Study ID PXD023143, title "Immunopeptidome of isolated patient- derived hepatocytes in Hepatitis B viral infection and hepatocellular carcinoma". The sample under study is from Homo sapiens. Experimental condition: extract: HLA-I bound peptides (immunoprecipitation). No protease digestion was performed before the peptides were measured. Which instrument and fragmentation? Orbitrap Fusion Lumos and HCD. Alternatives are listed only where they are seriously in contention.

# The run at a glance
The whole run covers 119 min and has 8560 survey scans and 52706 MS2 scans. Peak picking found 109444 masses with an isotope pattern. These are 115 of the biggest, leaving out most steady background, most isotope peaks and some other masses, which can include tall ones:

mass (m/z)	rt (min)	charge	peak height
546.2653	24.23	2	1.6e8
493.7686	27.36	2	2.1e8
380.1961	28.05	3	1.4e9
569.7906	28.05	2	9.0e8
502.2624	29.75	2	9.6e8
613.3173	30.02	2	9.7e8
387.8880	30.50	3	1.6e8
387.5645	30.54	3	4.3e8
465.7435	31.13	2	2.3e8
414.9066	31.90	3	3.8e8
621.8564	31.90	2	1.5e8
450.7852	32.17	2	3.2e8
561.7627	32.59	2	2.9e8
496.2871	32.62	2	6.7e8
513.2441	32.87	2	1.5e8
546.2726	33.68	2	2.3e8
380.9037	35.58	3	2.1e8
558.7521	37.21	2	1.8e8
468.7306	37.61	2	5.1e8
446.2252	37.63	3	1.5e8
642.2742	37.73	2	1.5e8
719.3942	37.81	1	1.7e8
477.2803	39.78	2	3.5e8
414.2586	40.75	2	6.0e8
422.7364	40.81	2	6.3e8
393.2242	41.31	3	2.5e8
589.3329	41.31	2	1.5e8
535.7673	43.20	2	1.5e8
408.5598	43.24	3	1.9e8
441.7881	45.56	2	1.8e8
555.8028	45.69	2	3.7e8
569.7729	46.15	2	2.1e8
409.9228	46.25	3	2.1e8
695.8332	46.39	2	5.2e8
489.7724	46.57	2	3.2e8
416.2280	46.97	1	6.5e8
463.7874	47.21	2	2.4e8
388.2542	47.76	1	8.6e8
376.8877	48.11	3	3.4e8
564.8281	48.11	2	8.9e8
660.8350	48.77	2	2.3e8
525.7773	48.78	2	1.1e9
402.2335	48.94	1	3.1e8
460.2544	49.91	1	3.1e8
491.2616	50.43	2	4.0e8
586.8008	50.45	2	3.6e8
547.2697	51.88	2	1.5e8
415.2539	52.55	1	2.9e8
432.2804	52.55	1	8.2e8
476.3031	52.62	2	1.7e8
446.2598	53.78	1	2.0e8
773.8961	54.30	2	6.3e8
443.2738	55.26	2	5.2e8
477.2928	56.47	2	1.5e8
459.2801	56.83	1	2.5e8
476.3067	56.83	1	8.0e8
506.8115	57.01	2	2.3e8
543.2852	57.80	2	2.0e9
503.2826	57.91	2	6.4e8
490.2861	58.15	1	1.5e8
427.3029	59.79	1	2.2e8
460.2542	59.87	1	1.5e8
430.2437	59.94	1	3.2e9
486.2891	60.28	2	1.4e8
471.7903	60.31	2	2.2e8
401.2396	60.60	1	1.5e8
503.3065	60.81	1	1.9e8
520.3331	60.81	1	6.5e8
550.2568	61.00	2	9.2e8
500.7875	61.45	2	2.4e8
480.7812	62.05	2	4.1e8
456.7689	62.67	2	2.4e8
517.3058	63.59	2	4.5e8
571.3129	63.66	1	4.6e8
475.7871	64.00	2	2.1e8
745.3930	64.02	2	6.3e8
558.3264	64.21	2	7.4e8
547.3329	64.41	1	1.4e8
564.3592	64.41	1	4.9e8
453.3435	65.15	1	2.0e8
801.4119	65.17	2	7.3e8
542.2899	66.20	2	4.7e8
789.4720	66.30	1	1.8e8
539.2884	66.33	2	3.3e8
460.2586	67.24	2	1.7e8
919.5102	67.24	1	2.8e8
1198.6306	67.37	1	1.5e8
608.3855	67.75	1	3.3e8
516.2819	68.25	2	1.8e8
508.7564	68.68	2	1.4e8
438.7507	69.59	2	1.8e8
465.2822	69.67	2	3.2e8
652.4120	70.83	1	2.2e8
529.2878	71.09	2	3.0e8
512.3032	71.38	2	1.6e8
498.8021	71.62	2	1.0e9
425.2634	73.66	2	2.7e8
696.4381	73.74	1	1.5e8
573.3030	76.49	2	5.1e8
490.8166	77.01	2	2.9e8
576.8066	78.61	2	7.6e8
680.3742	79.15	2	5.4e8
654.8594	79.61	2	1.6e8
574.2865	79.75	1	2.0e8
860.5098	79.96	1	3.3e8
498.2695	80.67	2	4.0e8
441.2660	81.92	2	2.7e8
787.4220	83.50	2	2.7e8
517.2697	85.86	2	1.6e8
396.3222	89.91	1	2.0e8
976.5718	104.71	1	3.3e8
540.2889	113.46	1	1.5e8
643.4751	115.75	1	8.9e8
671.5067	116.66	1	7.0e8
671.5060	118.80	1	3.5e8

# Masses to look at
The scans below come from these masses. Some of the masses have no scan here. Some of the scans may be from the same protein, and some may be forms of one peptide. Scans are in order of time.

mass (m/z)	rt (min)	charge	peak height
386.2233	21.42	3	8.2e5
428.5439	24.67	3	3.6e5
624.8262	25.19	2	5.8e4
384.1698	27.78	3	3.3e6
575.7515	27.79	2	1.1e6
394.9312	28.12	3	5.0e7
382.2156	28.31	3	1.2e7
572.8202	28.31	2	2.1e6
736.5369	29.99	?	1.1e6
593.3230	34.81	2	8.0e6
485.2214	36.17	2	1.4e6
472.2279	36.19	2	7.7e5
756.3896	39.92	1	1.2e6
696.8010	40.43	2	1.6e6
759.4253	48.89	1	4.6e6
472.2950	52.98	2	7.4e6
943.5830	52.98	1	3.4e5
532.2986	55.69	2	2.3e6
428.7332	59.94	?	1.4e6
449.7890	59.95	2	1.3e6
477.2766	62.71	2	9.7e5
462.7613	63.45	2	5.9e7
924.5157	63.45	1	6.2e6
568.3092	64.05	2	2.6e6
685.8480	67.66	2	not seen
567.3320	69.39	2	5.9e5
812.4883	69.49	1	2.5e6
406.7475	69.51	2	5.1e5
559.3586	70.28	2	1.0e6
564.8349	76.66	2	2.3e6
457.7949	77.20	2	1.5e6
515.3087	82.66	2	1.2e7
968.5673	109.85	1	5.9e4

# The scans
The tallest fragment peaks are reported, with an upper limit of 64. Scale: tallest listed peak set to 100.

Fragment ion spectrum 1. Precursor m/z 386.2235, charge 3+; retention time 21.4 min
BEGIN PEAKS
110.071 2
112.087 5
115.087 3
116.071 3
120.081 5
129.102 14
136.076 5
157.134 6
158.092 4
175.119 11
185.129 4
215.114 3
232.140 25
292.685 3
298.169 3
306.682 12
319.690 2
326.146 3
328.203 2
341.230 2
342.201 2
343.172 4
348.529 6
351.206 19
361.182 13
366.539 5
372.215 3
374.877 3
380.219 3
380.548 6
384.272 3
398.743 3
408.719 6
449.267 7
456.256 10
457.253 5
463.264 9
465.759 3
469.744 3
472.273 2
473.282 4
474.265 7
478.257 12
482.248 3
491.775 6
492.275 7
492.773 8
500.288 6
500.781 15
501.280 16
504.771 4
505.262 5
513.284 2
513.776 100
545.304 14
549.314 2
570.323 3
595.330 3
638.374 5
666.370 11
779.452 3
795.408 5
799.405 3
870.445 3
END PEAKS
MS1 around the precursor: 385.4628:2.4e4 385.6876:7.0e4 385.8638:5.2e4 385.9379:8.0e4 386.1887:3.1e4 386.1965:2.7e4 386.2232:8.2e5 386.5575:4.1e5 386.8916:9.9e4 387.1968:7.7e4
First choice: IARDRALEGR, probability 99%
From: Trafficking protein particle complex subunit 5 (TRAPPC5, Q8IUR0)
Peak labels:
y1 +R	175.12
y2 +G	232.14
y3 +E	361.18
y4 +L	474.27
y5 +A	545.30
y6^2 +R	351.21
y7^2 +D	408.72
y9^3 +AR	348.53
b2 +IA	185.13
b3 +R	341.23
b4 +D	456.26
b5^2 +R	306.68
b6^2 +A	342.20
b7^2 +L	398.74
b8^2 +E	463.26
b9^2 +G	491.78
y1-NH3	158.09
y2-NH3	215.11
y3-H2O	343.17
y7-NH3	799.41
y8-NH3^2	478.26
y9-H2O^2	513.28
y9-NH3^2	513.78
b5-NH3	595.33
b5-NH3^2	298.17
b6-NH3	666.37
b7-NH3	779.45
a2	157.13
prec-H2O^3	380.22
prec-NH3^3	380.55
immonium R-NH3	112.09
b9^2 M+1	492.28
b9^2 M+2	492.77

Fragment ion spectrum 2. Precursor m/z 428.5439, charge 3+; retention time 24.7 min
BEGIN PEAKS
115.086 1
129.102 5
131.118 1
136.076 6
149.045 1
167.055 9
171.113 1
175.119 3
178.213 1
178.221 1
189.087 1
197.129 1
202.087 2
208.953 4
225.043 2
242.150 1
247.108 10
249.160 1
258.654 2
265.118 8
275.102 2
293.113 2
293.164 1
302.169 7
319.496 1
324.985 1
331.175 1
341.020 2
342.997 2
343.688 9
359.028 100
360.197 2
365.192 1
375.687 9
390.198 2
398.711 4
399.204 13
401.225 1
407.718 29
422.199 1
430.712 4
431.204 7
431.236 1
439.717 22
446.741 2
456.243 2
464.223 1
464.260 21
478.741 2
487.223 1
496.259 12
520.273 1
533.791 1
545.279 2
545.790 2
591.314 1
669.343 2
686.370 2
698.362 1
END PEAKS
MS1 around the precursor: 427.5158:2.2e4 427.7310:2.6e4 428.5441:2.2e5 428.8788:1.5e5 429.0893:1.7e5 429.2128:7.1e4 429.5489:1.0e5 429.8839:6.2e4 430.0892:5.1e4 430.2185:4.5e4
First choice: EYIQM(+15.99)SGRAGR, probability 99%
From: Exosome RNA helicase MTR4 (MTREX, P42285)
Peak labels:
y1 +R	175.12
y5^2	258.65
y6^2 +S	302.17
y7^2 +M(+15.99)	375.69
y8^2 +Q	439.72
y9^2 +I	496.26
y9^3	331.18
b2 +EY	293.11
y6-H2O^2	293.16
y7-CH4SO	686.37
y7-CH4SO^2	343.69
y8-CH4SO^2	407.72
y8-H2O^2	430.71
y8-NH3^2	431.20
y9-CH4SO^2	464.26
b2-H2O	275.10
a2	265.12
immonium Y	136.08

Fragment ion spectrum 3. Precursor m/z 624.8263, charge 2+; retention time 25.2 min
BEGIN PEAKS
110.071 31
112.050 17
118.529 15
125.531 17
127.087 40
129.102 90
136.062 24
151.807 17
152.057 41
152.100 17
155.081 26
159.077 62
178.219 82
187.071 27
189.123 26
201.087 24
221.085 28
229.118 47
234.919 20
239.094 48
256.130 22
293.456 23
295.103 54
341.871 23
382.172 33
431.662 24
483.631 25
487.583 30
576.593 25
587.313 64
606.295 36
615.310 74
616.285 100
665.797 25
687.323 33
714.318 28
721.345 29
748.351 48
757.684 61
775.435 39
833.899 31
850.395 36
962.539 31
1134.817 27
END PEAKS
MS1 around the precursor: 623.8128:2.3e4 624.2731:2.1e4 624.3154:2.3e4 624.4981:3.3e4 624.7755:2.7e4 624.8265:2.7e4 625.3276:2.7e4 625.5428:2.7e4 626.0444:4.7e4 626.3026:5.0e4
First choice: unknown

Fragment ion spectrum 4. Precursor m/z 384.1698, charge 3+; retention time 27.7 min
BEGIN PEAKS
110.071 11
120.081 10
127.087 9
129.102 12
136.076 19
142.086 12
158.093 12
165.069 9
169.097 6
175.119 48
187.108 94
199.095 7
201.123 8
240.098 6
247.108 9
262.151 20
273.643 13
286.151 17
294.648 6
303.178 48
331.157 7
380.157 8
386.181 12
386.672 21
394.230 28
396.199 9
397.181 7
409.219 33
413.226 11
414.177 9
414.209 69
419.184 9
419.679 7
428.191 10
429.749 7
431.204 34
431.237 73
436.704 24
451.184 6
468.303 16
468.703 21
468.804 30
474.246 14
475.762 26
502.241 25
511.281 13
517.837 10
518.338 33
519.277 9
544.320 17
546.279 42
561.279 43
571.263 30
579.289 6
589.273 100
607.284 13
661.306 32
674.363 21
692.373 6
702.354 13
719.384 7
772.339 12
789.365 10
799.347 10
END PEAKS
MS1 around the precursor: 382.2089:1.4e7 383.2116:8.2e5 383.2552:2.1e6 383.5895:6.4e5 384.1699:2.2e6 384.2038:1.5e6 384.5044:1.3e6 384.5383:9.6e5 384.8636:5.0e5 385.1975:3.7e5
First choice: DVM(+15.99)QDHFSR, probability 99%
From: Clusterin (CLU, P10909)
Peak labels:
y1 +R	175.12
y2 +S	262.15
y3 +F	409.22
y4 +H	546.28
y4^2	273.64
y5 +D	661.31
y5^2	331.16
y6 +Q	789.37
y7^2 +M(+15.99)	468.70
y1-NH3	158.09
y6-NH3	772.34
y6-H2O^2	386.18
y6-NH3^2	386.67
y7-CH4SO^2	436.70
a2	187.11
immonium H	110.07
immonium F	120.08

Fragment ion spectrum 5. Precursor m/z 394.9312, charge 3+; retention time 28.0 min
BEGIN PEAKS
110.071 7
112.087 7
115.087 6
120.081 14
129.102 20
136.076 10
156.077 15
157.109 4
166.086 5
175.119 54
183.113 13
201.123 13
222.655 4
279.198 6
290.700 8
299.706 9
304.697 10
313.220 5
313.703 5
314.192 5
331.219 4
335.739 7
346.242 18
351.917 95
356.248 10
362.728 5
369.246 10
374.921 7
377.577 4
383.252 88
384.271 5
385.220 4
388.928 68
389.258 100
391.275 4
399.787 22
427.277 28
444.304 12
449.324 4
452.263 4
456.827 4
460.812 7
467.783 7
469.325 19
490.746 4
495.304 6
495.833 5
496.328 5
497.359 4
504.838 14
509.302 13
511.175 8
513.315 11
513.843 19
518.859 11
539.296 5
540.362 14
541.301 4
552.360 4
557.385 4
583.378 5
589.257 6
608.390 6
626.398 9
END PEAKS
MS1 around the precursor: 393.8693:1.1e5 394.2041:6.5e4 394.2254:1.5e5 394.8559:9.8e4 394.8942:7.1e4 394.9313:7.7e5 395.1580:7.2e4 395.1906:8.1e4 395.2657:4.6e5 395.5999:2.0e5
First choice: EVRKLIIRR, probability 50%; else EVRKLILRR, probability 50%
These differ only by I and L, which have the same mass.
From: Sodium/potassium-transporting ATPase subunit alpha-1 (ATP1A1, P05023) (or a close relative)
Peak labels under the best match:
y1 +R	175.12
y2 +R	331.22
y3 +I	444.30
y3^2	222.66
y4 +I	557.39
y4^2	279.20
y5^2 +L	335.74
y6^2 +K	399.79
y8^3 +VR	351.92
b3 +EVR	385.22
b4 +K	513.32
b5 +L	626.40
b5^2	313.70
b8^2 +IIR	504.84
y1-H2O	157.11
y2-NH3	314.19
y3-NH3	427.28
y4-NH3	540.36
y6-NH3^2	391.28
y7-NH3^2	469.33
y8-NH3^2	518.86
b4-H2O	495.30
b5-H2O	608.39
b5-H2O^2	304.70
b8-H2O^2	495.83
b8-NH3^2	496.33
a2	201.12
prec-H2O^3	388.93
prec-NH3^3	389.26
int VRK	384.27
int VRKL	497.36
immonium R-NH3	112.09

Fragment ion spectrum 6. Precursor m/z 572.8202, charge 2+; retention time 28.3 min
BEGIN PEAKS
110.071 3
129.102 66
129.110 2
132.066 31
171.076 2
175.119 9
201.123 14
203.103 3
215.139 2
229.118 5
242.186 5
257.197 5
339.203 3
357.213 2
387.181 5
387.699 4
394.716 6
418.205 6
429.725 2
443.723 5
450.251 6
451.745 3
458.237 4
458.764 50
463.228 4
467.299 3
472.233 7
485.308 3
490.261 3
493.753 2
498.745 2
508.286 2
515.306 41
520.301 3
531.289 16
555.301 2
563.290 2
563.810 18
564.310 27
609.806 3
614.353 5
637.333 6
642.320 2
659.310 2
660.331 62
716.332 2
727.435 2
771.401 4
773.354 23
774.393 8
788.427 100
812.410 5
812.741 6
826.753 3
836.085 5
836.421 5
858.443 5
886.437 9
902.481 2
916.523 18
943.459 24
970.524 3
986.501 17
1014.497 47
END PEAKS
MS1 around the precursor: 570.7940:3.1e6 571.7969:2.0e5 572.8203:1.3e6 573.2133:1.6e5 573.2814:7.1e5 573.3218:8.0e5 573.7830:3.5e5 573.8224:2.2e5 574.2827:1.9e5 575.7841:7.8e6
First choice: DLKKEINER, probability 99%
From: INO80 complex subunit B (INO80B, Q9C086)
Peak labels:
y1 +R	175.12
y3 +NE	418.21
y4 +I	531.29
y5 +E	660.33
y6 +K	788.43
y6^2	394.72
y7 +K	916.52
y7^2	458.76
y8^2 +L	515.31
b2 +DL	229.12
b3 +K	357.21
b4 +K	485.31
b5 +E	614.35
b6 +I	727.44
b8 +NE	970.52
y5-H2O	642.32
y6-NH3	771.40
y7-NH3^2	450.25
b3-H2O	339.20
b4-H2O	467.30
a2	201.12
prec-H2O^2	563.81
prec-NH3^2	564.31
int LK	242.19
int KK	257.20

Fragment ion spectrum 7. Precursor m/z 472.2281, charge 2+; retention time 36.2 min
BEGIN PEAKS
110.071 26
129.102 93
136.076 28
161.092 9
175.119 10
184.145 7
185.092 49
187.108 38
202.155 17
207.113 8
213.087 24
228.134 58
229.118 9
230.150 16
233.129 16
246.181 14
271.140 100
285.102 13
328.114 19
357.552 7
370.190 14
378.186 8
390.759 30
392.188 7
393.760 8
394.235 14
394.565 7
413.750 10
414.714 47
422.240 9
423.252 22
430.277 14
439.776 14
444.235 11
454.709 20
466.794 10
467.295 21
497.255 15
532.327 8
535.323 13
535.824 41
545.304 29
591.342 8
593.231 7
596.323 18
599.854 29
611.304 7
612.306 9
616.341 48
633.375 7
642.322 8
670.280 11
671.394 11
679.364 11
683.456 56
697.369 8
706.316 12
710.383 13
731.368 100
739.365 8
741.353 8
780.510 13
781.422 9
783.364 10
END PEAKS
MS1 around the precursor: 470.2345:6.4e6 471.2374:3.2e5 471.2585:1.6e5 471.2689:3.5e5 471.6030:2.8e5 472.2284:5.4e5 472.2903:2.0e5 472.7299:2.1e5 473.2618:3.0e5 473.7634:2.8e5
First choice: DPDADRLAA, probability 99%
From: Glucose 1,6-bisphosphate synthase (PGM2L1, Q6PCE3)
Peak labels:
y2 +AA	161.09
y4 +RL	430.28
y5 +D	545.30
y6 +A	616.34
y7 +D	731.37
y8^2 +P	414.71
b2 +DP	213.09
b3 +D	328.11
b6 +ADR	670.28
b7 +L	783.36
b7^2	392.19
a2	185.09

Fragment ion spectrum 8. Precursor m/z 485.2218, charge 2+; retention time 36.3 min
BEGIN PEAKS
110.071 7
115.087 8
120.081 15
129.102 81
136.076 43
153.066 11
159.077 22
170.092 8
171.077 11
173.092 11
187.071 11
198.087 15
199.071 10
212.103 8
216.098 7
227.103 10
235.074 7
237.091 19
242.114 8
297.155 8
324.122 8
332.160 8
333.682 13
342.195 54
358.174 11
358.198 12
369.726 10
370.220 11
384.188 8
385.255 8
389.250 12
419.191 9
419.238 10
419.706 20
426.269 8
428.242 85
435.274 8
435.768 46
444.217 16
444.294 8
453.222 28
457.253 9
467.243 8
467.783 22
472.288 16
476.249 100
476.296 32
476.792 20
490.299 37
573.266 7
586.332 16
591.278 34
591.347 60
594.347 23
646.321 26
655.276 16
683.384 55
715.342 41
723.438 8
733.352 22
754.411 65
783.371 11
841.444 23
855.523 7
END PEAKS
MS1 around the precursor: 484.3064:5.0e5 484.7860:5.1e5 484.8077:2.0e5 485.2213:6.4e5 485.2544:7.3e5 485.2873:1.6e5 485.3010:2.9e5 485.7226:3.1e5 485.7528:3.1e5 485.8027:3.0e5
First choice: DAKPSFSM(+15.99)A, probability 99%
From: General transcription factor IIH subunit 2-like protein (GTF2H2C, Q6P1K8) (or a close relative)
Peak labels:
y2 +M(+15.99)A	237.09
y3 +S	324.12
y6 +PSF	655.28
y7 +K	783.37
b2 +DA	187.07
b6	646.32
b7 +S	733.35
y2-CH4SO	173.09
y6-CH4SO	591.28
y8-NH3^2	419.19
b3-H2O	297.16
b7-H2O	715.34
b7-H2O^2	358.17
a2	159.08
prec-CH4SO^2	453.22
immonium F	120.08

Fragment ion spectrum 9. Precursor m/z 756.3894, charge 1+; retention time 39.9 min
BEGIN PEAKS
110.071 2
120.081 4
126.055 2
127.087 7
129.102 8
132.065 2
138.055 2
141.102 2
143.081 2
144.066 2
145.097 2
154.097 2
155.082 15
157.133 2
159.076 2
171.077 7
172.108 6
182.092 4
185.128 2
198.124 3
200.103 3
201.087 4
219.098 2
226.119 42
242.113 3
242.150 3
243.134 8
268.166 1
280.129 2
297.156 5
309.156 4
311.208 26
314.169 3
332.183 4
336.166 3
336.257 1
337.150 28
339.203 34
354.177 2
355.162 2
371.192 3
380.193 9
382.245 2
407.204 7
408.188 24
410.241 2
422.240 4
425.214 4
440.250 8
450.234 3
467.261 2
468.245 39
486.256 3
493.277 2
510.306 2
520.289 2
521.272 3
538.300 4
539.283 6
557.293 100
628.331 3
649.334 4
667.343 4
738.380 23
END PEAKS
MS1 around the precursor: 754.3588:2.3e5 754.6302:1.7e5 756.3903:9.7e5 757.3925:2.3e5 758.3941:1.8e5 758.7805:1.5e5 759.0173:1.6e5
First choice: QAPGALEA, probability 99%
From: Zinc finger CCCH-type with G patch domain-containing protein (ZGPAT, Q8N5A5)
Peak labels:
y2 +EA	219.10
y3 +L	332.18
y6 +PGA	557.29
y7 +A	628.33
b2 +QA	200.10
b3 +P	297.16
b4 +G	354.18
b5 +A	425.21
b6 +L	538.30
b7 +E	667.34
y2-H2O	201.09
y3-H2O	314.17
y6-H2O	539.28
b4-H2O	336.17
b4-NH3	337.15
b5-H2O	407.20
b5-NH3	408.19
b6-H2O	520.29
b6-NH3	521.27
b7-H2O	649.33
a2	172.11
a6	510.31
prec-H2O	738.38
int PG-CO	127.09
int PG	155.08
int AL-CO	157.13
int AL	185.13
int APG	226.12
int GAL	242.15
int LE	243.13
int PGAL	339.20
int GALE	371.19
int PGALE	468.25

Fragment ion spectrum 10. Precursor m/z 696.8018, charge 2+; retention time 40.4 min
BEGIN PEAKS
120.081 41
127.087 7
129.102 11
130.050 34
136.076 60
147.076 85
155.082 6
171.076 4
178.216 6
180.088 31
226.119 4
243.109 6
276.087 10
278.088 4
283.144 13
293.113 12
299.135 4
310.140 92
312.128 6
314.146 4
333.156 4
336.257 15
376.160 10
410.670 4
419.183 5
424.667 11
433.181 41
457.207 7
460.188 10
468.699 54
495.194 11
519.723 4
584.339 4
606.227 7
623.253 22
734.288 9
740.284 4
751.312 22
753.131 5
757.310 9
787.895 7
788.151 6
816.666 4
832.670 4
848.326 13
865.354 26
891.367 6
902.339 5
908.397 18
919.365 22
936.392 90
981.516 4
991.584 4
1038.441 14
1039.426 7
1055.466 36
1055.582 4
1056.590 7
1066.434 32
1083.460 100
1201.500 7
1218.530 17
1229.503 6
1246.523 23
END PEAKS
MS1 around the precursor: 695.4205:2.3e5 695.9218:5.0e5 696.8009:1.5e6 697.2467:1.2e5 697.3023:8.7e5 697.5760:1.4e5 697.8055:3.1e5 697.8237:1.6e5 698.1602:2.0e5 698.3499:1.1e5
First choice: unassigned

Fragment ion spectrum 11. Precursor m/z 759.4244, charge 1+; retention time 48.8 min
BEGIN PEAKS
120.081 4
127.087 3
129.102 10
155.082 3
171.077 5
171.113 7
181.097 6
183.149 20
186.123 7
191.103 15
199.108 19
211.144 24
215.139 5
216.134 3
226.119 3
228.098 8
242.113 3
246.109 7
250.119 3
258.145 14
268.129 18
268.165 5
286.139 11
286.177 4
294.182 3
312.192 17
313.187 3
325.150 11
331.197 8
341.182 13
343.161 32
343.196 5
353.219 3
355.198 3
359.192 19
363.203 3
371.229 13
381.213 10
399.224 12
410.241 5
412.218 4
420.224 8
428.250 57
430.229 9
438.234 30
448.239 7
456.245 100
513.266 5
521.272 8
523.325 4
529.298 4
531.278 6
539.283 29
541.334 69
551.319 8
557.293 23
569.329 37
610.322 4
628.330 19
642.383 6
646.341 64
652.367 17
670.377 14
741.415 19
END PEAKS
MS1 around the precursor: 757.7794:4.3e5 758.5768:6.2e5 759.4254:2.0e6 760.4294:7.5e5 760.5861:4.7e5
First choice: IPTSGLTA, probability 98%
From: 1-acyl-sn-glycerol-3-phosphate acyltransferase beta (AGPAT2, O15120)
Peak labels:
y2 +TA	191.10
y5 +SGL	448.24
y7 +PT	646.34
b2 +IP	211.14
b3 +T	312.19
b4 +S	399.22
b5 +G	456.25
b6 +L	569.33
b7 +T	670.38
y3-H2O	286.18
y4-H2O	343.20
y5-H2O	430.23
y6-H2O	531.28
y7-H2O	628.33
b4-H2O	381.21
b5-H2O	438.23
b6-H2O	551.32
b7-H2O	652.37
a2	183.15
a4	371.23
a5	428.25
a6	541.33
a7	642.38
prec-H2O	741.42
int GL	171.11
int PT-H2O	181.10
int PT	199.11
int LT	215.14
int TSG-H2O	228.10
int TSG	246.11
int SGL	258.15
int PTS-H2O	268.13
int PTS	286.14
int PTSG	343.16
int TSGL	359.19
int PTSGLT	557.29

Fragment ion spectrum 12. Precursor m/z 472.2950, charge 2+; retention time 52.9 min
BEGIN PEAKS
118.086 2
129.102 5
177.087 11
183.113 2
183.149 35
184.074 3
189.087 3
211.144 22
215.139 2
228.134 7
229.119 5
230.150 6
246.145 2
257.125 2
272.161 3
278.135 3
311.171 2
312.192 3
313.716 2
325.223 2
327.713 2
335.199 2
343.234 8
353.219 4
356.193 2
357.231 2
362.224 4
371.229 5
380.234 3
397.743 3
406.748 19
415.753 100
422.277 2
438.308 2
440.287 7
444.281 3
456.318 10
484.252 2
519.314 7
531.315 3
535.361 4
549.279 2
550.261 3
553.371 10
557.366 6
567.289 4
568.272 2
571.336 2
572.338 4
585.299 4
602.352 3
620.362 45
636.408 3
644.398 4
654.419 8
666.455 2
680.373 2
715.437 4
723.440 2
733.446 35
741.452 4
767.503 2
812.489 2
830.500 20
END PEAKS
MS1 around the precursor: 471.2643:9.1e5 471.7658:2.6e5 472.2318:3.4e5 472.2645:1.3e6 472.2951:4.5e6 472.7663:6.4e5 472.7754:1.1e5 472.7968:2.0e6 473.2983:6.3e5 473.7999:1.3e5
First choice: LPLTKITSA, probability 99%
From: Proline-rich nuclear receptor coactivator 1 (PNRC1, Q12796)
Peak labels:
y2 +SA	177.09
y3 +T	278.14
y5 +KI	519.31
y6 +T	620.36
y7 +L	733.45
y8 +P	830.50
y8^2	415.75
b2 +LP	211.14
b5 +LTK	553.37
b6 +I	666.46
b7 +T	767.50
y6-H2O	602.35
y7-H2O	715.44
y8-H2O	812.49
y8-H2O^2	406.75
b5-H2O	535.36
a2	183.15
int TS	189.09
int LT	215.14
int TK	230.15
int PLT	312.19
int LTK-H2O	325.22
int LTK	343.23
int PLTK	440.29
int TKIT	444.28
int LTKI	456.32
int PLTKIT	654.42

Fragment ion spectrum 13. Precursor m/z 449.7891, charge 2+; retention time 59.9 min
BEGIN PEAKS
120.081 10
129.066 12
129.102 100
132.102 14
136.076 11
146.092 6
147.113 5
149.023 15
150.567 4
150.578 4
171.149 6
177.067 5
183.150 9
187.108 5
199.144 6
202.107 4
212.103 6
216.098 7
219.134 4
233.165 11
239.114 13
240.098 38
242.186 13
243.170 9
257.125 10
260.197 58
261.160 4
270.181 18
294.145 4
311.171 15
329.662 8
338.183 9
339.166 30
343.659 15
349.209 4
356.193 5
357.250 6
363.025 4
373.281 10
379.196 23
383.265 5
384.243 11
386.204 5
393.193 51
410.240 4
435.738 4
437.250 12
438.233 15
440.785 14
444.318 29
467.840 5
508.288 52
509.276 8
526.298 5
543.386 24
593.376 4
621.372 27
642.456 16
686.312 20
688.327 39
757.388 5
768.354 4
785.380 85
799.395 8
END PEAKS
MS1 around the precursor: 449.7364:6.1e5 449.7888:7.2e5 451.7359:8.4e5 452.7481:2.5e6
First choice: QQVVAIKI, probability 99%
From: Serine/threonine-protein kinase 26 (STK26, Q9P289)
Peak labels:
y1 +I	132.10
y2 +K	260.20
y3 +I	373.28
y4 +A	444.32
y5 +V	543.39
y6 +V	642.46
b2 +QQ	257.13
b3 +V	356.19
b5 +VA	526.30
b7^2 +IK	384.24
y2-H2O	242.19
y2-NH3	243.17
b2-H2O	239.11
b2-NH3	240.10
b3-H2O	338.18
b3-NH3	339.17
b4-H2O	437.25
b4-NH3	438.23
b5-H2O	508.29
b5-NH3	509.28
b6-H2O	621.37
prec-H2O^2	440.79
int VV-CO	171.15
int VV	199.14
int VVA	270.18
int VVAI	383.27

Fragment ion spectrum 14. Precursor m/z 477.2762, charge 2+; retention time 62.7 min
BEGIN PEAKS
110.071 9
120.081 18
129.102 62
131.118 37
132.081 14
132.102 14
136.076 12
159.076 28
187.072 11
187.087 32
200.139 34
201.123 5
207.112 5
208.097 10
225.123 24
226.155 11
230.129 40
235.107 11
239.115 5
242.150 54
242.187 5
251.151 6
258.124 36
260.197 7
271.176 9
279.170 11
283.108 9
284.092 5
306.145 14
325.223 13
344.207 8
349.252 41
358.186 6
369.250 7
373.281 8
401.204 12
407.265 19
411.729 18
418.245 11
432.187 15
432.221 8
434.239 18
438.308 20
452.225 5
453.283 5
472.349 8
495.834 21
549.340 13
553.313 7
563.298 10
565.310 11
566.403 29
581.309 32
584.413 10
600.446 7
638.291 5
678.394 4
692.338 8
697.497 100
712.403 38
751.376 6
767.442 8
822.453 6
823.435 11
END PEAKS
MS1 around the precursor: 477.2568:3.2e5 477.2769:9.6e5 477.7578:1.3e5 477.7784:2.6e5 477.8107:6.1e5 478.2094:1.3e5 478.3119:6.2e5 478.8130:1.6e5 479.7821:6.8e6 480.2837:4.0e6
First choice: LQYAAKFI, probability 99%
From: Death-associated protein kinase 1 (DAPK1, P53355)
Peak labels:
y1 +I	132.10
y2 +F	279.17
y3 +K	407.27
y5 +AA	549.34
y6 +Y	712.40
b2 +LQ	242.15
b7	822.45
b7^2	411.73
y7-NH3	823.44
b2-NH3	225.12
int AAK	271.18
int YAA	306.15
int AAKF	418.25
int YAAK	434.24
immonium F	120.08
immonium Y	136.08
Probably mixed in: AWPKVLKI (2+), giving b2 258.12, y2 260.20, y3 373.28, y4 472.35, y5 600.45, y6 697.50

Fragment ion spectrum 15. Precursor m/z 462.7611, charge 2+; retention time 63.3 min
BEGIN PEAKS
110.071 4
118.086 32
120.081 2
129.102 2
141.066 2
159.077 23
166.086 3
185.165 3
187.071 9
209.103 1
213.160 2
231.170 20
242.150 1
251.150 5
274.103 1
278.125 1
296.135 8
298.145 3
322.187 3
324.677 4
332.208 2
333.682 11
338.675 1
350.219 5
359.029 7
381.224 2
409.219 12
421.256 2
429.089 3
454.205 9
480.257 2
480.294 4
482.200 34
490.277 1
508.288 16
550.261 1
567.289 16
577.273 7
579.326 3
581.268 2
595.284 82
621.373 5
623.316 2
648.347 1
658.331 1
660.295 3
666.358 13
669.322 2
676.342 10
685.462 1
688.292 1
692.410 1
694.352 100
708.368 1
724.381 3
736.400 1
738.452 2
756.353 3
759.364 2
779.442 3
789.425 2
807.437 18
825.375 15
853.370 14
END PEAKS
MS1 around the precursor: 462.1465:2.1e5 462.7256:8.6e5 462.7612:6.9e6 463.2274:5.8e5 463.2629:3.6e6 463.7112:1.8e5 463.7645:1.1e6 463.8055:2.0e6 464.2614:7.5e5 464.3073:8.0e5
First choice: DASAHLVIV, probability 99%
From: C-type lectin domain family 4 member G (CLEC4G, Q6UXB4)
Peak labels:
y1 +V	118.09
y2 +I	231.17
y7	738.45
b2 +DA	187.07
b3 +S	274.10
b5 +AH	482.20
b6 +L	595.28
b6^2	298.15
b7 +V	694.35
b8 +I	807.44
y2-H2O	213.16
b6-H2O	577.27
b7-H2O	676.34
b7-H2O^2	338.68
b8-H2O	789.43
a2	159.08
a5	454.21
a6	567.29
a7	666.36
a8	779.44
int AH	209.10
int HL	251.15
int SAH-H2O	278.13
int SAH	296.14
int AHL	322.19
int HLV	350.22
int SAHL	409.22
int AHLV	421.26
immonium H	110.07

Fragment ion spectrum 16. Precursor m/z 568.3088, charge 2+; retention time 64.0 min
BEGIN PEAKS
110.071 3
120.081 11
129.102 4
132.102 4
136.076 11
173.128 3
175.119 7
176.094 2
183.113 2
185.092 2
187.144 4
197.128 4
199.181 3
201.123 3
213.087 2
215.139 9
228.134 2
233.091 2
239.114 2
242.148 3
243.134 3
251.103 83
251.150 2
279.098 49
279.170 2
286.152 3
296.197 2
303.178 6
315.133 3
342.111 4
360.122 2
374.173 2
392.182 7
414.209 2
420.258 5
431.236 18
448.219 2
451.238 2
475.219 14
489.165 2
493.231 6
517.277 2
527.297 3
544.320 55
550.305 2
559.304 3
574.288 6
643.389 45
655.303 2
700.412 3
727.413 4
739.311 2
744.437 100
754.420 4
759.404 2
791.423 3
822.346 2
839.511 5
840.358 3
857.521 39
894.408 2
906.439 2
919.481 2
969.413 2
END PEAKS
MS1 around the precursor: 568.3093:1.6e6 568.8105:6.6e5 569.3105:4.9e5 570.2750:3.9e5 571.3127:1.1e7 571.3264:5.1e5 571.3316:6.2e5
First choice: DYLTVLQQR, probability 99%
From: Ubiquitin carboxyl-terminal hydrolase 25 (USP25, Q9UHP3)
Peak labels:
y1 +R	175.12
y2 +Q	303.18
y3 +Q	431.24
y4 +L	544.32
y5 +V	643.39
y6 +T	744.44
y7 +L	857.52
b2 +DY	279.10
b3 +L	392.18
b4 +T	493.23
y2-NH3	286.15
y3-NH3	414.21
y4-NH3	527.30
y6-NH3	727.41
y7-H2O	839.51
y7-H2O^2	420.26
b3-H2O	374.17
b4-H2O	475.22
b5-H2O	574.29
a2	251.10
prec-H2O^2	559.30
int TV-CO	173.13
int TV-H2O	183.11
int LT-CO	187.14
int LT-H2O	197.13
int TV	201.12
int LT	215.14
int LQ	242.15
immonium Y	136.08

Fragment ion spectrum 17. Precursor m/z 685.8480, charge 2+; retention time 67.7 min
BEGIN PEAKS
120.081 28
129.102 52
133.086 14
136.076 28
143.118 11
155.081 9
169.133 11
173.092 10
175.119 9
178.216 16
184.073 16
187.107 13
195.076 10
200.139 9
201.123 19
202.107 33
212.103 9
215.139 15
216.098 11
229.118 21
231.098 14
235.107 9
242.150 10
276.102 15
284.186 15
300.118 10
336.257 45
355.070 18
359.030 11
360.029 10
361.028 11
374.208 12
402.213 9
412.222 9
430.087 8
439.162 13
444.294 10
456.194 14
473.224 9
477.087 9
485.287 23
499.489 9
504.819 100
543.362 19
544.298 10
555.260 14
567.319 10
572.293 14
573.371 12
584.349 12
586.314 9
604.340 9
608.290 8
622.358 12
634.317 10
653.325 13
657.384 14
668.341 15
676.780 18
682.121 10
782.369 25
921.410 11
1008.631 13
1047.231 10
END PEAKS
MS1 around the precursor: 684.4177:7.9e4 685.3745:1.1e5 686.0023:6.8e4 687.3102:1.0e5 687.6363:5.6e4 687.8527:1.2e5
First choice: not identified

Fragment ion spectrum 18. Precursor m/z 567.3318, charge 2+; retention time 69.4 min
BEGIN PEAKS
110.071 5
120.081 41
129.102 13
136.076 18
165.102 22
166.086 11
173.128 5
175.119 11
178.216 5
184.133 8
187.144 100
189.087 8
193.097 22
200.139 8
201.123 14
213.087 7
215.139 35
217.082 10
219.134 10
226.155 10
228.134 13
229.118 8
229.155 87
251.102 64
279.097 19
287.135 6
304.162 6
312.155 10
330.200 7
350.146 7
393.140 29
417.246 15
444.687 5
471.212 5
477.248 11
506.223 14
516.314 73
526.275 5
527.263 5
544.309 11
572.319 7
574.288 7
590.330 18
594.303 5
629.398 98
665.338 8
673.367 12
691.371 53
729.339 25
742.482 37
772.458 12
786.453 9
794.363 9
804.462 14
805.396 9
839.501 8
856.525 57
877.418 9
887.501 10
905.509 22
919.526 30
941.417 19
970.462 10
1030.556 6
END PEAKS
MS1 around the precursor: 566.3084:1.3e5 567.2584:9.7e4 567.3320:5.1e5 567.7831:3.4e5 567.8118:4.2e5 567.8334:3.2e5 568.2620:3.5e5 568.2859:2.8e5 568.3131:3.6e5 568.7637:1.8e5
First choice: TLFSNKITPI, probability 99%
From: Adenylate kinase 4, mitochondrial (AK4, P27144)
Peak labels:
y2 +PI	229.16
y3 +T	330.20
y7	772.46
y8 +F	919.53
b2 +TL	215.14
b6	691.37
b7 +I	804.46
b8 +T	905.51
b6-H2O	673.37
b7-H2O	786.45
b8-H2O	887.50
a2	187.14
int FSNK	477.25
immonium F	120.08

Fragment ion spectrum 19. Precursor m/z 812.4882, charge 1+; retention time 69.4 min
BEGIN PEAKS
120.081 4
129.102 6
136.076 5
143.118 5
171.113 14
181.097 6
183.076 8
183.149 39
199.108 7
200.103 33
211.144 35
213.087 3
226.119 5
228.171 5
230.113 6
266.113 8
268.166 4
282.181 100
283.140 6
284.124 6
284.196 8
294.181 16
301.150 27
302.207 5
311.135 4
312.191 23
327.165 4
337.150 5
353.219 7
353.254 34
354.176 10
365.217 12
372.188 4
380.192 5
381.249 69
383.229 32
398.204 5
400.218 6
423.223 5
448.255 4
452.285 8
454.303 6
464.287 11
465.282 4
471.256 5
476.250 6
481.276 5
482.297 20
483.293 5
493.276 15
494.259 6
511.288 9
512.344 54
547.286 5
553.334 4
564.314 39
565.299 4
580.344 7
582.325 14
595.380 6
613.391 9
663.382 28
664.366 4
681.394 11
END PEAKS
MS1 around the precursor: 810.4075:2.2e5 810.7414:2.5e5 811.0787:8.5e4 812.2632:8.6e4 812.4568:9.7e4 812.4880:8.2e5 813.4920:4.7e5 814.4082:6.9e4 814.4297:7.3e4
First choice: AQTPIAVI, probability 99%
From: Origin recognition complex subunit 4 (ORC4, O43929)
Peak labels:
y3 +AVI	302.21
y5 +PI	512.34
y6 +T	613.39
b2 +AQ	200.10
b3 +T	301.15
b4 +P	398.20
b5 +I	511.29
b6 +A	582.33
b7 +V	681.39
y3-H2O	284.20
y6-H2O	595.38
b4-H2O	380.19
b5-H2O	493.28
b5-NH3	494.26
b6-H2O	564.31
b6-NH3	565.30
b7-H2O	663.38
b7-NH3	664.37
a5	483.29
int PIA	282.18
int TPI-H2O	294.18
int TPI	312.19
int QTP	327.17
int PIAV	381.25
int TPIA	383.23

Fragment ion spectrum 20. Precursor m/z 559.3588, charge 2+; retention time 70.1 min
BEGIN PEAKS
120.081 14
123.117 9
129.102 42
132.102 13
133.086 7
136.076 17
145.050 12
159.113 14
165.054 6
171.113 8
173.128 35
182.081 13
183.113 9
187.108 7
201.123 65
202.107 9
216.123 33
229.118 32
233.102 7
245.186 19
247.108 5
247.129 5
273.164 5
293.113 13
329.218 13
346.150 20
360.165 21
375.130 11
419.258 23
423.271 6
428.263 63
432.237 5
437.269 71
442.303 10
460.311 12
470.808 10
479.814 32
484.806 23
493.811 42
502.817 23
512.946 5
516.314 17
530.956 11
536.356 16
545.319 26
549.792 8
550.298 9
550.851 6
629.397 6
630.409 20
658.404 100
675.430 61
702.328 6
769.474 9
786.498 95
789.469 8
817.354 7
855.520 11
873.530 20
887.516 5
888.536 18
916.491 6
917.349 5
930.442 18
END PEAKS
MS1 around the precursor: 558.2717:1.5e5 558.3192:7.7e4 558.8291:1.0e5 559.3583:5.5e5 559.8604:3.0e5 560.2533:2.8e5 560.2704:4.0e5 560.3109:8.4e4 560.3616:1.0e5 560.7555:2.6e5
First choice: RQFLLKSLI, probability 99%
From: Protein prenyltransferase alpha subunit repeat-containing protein 1 (PTAR1, Q7Z6K3)
Peak labels:
y1 +I	132.10
y2 +L	245.19
y4 +KS	460.31
b3 +RQF	432.24
b4 +L	545.32
b4^2	273.16
b5 +L	658.40
b6 +K	786.50
b7 +S	873.53
b7^2	437.27
b8^2 +L	493.81
y4-H2O	442.30
b6-NH3	769.47
b7-H2O	855.52
b7-H2O^2	428.26
b8-H2O^2	484.81
a5	630.41
int SL-CO	173.13
int SL-H2O	183.11
int SL	201.12
int LKS	329.22
immonium F	120.08

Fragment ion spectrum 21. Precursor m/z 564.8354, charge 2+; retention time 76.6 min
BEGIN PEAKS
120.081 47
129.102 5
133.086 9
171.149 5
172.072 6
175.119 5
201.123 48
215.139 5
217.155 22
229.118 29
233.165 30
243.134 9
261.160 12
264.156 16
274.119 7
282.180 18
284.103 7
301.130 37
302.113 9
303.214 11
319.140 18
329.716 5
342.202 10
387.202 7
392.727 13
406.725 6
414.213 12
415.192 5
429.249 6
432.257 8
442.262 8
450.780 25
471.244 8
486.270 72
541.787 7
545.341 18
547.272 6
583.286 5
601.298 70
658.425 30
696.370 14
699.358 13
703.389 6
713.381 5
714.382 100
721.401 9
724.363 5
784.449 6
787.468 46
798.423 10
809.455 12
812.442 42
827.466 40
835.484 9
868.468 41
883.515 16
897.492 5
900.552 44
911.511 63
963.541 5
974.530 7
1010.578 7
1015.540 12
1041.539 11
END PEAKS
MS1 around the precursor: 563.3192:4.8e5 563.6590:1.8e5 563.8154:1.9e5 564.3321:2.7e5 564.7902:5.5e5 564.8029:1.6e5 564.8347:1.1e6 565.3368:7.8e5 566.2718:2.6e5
First choice: DILELLEKR, probability 99%
From: Origin recognition complex subunit 4 (ORC4, O43929)
Peak labels:
y1 +R	175.12
y2 +K	303.21
y3 +E	432.26
y4 +L	545.34
y5 +L	658.43
y5^2	329.72
y6 +E	787.47
y7 +L	900.55
y7^2	450.78
b2 +DI	229.12
b3 +L	342.20
b4 +E	471.24
y7-NH3^2	442.26
a2	201.12
Probably mixed in: IFFTRAVQF (2+), giving b2 261.16, y6 721.40, b7 835.48, y7 868.47, b8 963.54, y8 1015.54

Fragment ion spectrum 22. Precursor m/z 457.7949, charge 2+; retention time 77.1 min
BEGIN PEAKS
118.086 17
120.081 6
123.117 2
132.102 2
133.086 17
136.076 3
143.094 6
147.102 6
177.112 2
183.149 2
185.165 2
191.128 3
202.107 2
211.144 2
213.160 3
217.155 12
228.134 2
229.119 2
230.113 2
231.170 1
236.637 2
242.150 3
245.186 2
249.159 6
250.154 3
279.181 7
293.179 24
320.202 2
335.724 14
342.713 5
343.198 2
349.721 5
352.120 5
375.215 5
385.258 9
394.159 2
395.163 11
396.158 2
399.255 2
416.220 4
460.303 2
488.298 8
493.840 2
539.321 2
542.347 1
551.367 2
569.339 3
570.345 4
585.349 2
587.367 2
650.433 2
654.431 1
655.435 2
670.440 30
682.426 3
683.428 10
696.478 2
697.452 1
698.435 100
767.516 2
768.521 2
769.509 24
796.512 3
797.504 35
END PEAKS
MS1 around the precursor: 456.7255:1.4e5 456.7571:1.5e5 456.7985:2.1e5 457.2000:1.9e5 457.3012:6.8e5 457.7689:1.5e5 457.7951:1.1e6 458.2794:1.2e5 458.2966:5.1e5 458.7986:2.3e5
First choice: FARLPLVV, probability 99%
From: Glutamine amidotransferase-like class 1 domain-containing protein 1 (GATD1, Q8NB37)
Peak labels:
y1 +V	118.09
y2 +V	217.16
y6	696.48
y7 +A	767.52
b3 +FAR	375.22
b4 +L	488.30
b5 +P	585.35
b5^2	293.18
b6 +L	698.44
b6^2	349.72
b7 +V	797.50
b7^2	399.26
a4	460.30
a6	670.44
a7	769.51
int LP-CO	183.15
int LV-CO	185.17
int LP	211.14
int LV	213.16
immonium F	120.08

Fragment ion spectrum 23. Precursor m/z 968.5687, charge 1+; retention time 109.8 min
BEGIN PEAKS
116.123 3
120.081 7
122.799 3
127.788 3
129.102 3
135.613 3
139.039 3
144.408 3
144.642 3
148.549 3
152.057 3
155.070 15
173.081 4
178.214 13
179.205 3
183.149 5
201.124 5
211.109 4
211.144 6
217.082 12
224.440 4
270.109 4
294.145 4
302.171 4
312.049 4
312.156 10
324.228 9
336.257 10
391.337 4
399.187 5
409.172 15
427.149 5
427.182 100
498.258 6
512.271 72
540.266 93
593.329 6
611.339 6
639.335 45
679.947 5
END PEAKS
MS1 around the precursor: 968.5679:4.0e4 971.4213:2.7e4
First choice: (-17.03)-QVTDIVVLV, probability 98%
From: Translation initiation factor IF-2, mitochondrial (MTIF2, P46199)
Peak labels:
b2 +(-17.03)-QV	211.11
b3 +T	312.16
b4 +D	427.18
b5 +I	540.27
b6 +V	639.34
b4-H2O	409.17
a4	399.19
a5	512.27
a6	611.34
int VT	201.12
int TD	217.08

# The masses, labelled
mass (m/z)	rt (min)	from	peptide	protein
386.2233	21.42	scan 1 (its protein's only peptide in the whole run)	IARDRALEGR	TRAPPC5 (rests on one peptide)
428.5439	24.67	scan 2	EYIQM(+15.99)SGRAGR	MTREX
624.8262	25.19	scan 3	unknown	-
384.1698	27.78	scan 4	DVM(+15.99)QDHFSR	CLU
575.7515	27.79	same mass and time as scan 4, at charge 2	DVM(+15.99)QDHFSR	CLU
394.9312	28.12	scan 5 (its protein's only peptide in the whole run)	EVRKLIIRR (I or L uncertain)	ATP1A1 (or a close relative) (rests on one peptide)
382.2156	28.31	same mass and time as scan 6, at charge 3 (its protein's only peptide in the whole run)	DLKKEINER	INO80B (rests on one peptide)
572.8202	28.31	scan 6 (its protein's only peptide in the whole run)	DLKKEINER	INO80B (rests on one peptide)
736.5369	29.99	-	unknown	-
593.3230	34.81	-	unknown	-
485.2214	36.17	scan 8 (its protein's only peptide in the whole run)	DAKPSFSM(+15.99)A	GTF2H2C (or a close relative) (rests on one peptide)
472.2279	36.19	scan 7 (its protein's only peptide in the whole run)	DPDADRLAA	PGM2L1 (rests on one peptide)
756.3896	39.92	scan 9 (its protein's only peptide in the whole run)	QAPGALEA	ZGPAT (rests on one peptide)
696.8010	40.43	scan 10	unknown	-
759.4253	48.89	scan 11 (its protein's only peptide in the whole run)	IPTSGLTA	AGPAT2 (rests on one peptide)
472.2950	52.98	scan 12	LPLTKITSA	PNRC1
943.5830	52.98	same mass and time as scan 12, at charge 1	LPLTKITSA	PNRC1
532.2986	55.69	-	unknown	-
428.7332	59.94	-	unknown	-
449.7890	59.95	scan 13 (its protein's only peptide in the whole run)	QQVVAIKI	STK26 (rests on one peptide)
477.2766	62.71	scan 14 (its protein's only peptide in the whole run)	LQYAAKFI	DAPK1 (rests on one peptide)
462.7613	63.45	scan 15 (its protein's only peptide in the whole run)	DASAHLVIV	CLEC4G (rests on one peptide)
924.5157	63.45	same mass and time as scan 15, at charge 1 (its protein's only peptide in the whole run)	DASAHLVIV	CLEC4G (rests on one peptide)
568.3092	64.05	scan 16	DYLTVLQQR	USP25
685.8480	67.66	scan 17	unknown	-
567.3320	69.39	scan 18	TLFSNKITPI	AK4
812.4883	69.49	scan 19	AQTPIAVI	ORC4
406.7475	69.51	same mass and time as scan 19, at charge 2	AQTPIAVI	ORC4
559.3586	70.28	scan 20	RQFLLKSLI	PTAR1
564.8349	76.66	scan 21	DILELLEKR	ORC4
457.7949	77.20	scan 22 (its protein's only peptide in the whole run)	FARLPLVV	GATD1 (rests on one peptide)
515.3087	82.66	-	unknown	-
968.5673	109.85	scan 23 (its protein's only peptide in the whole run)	(-17.03)-QVTDIVVLV	MTIF2 (rests on one peptide)

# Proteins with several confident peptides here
- Scans 19 and 21: 2 peptides of Origin recognition complex subunit 4 (ORC4, O43929). These scans cover residues 183-190 and 197-205 of its 436 residues.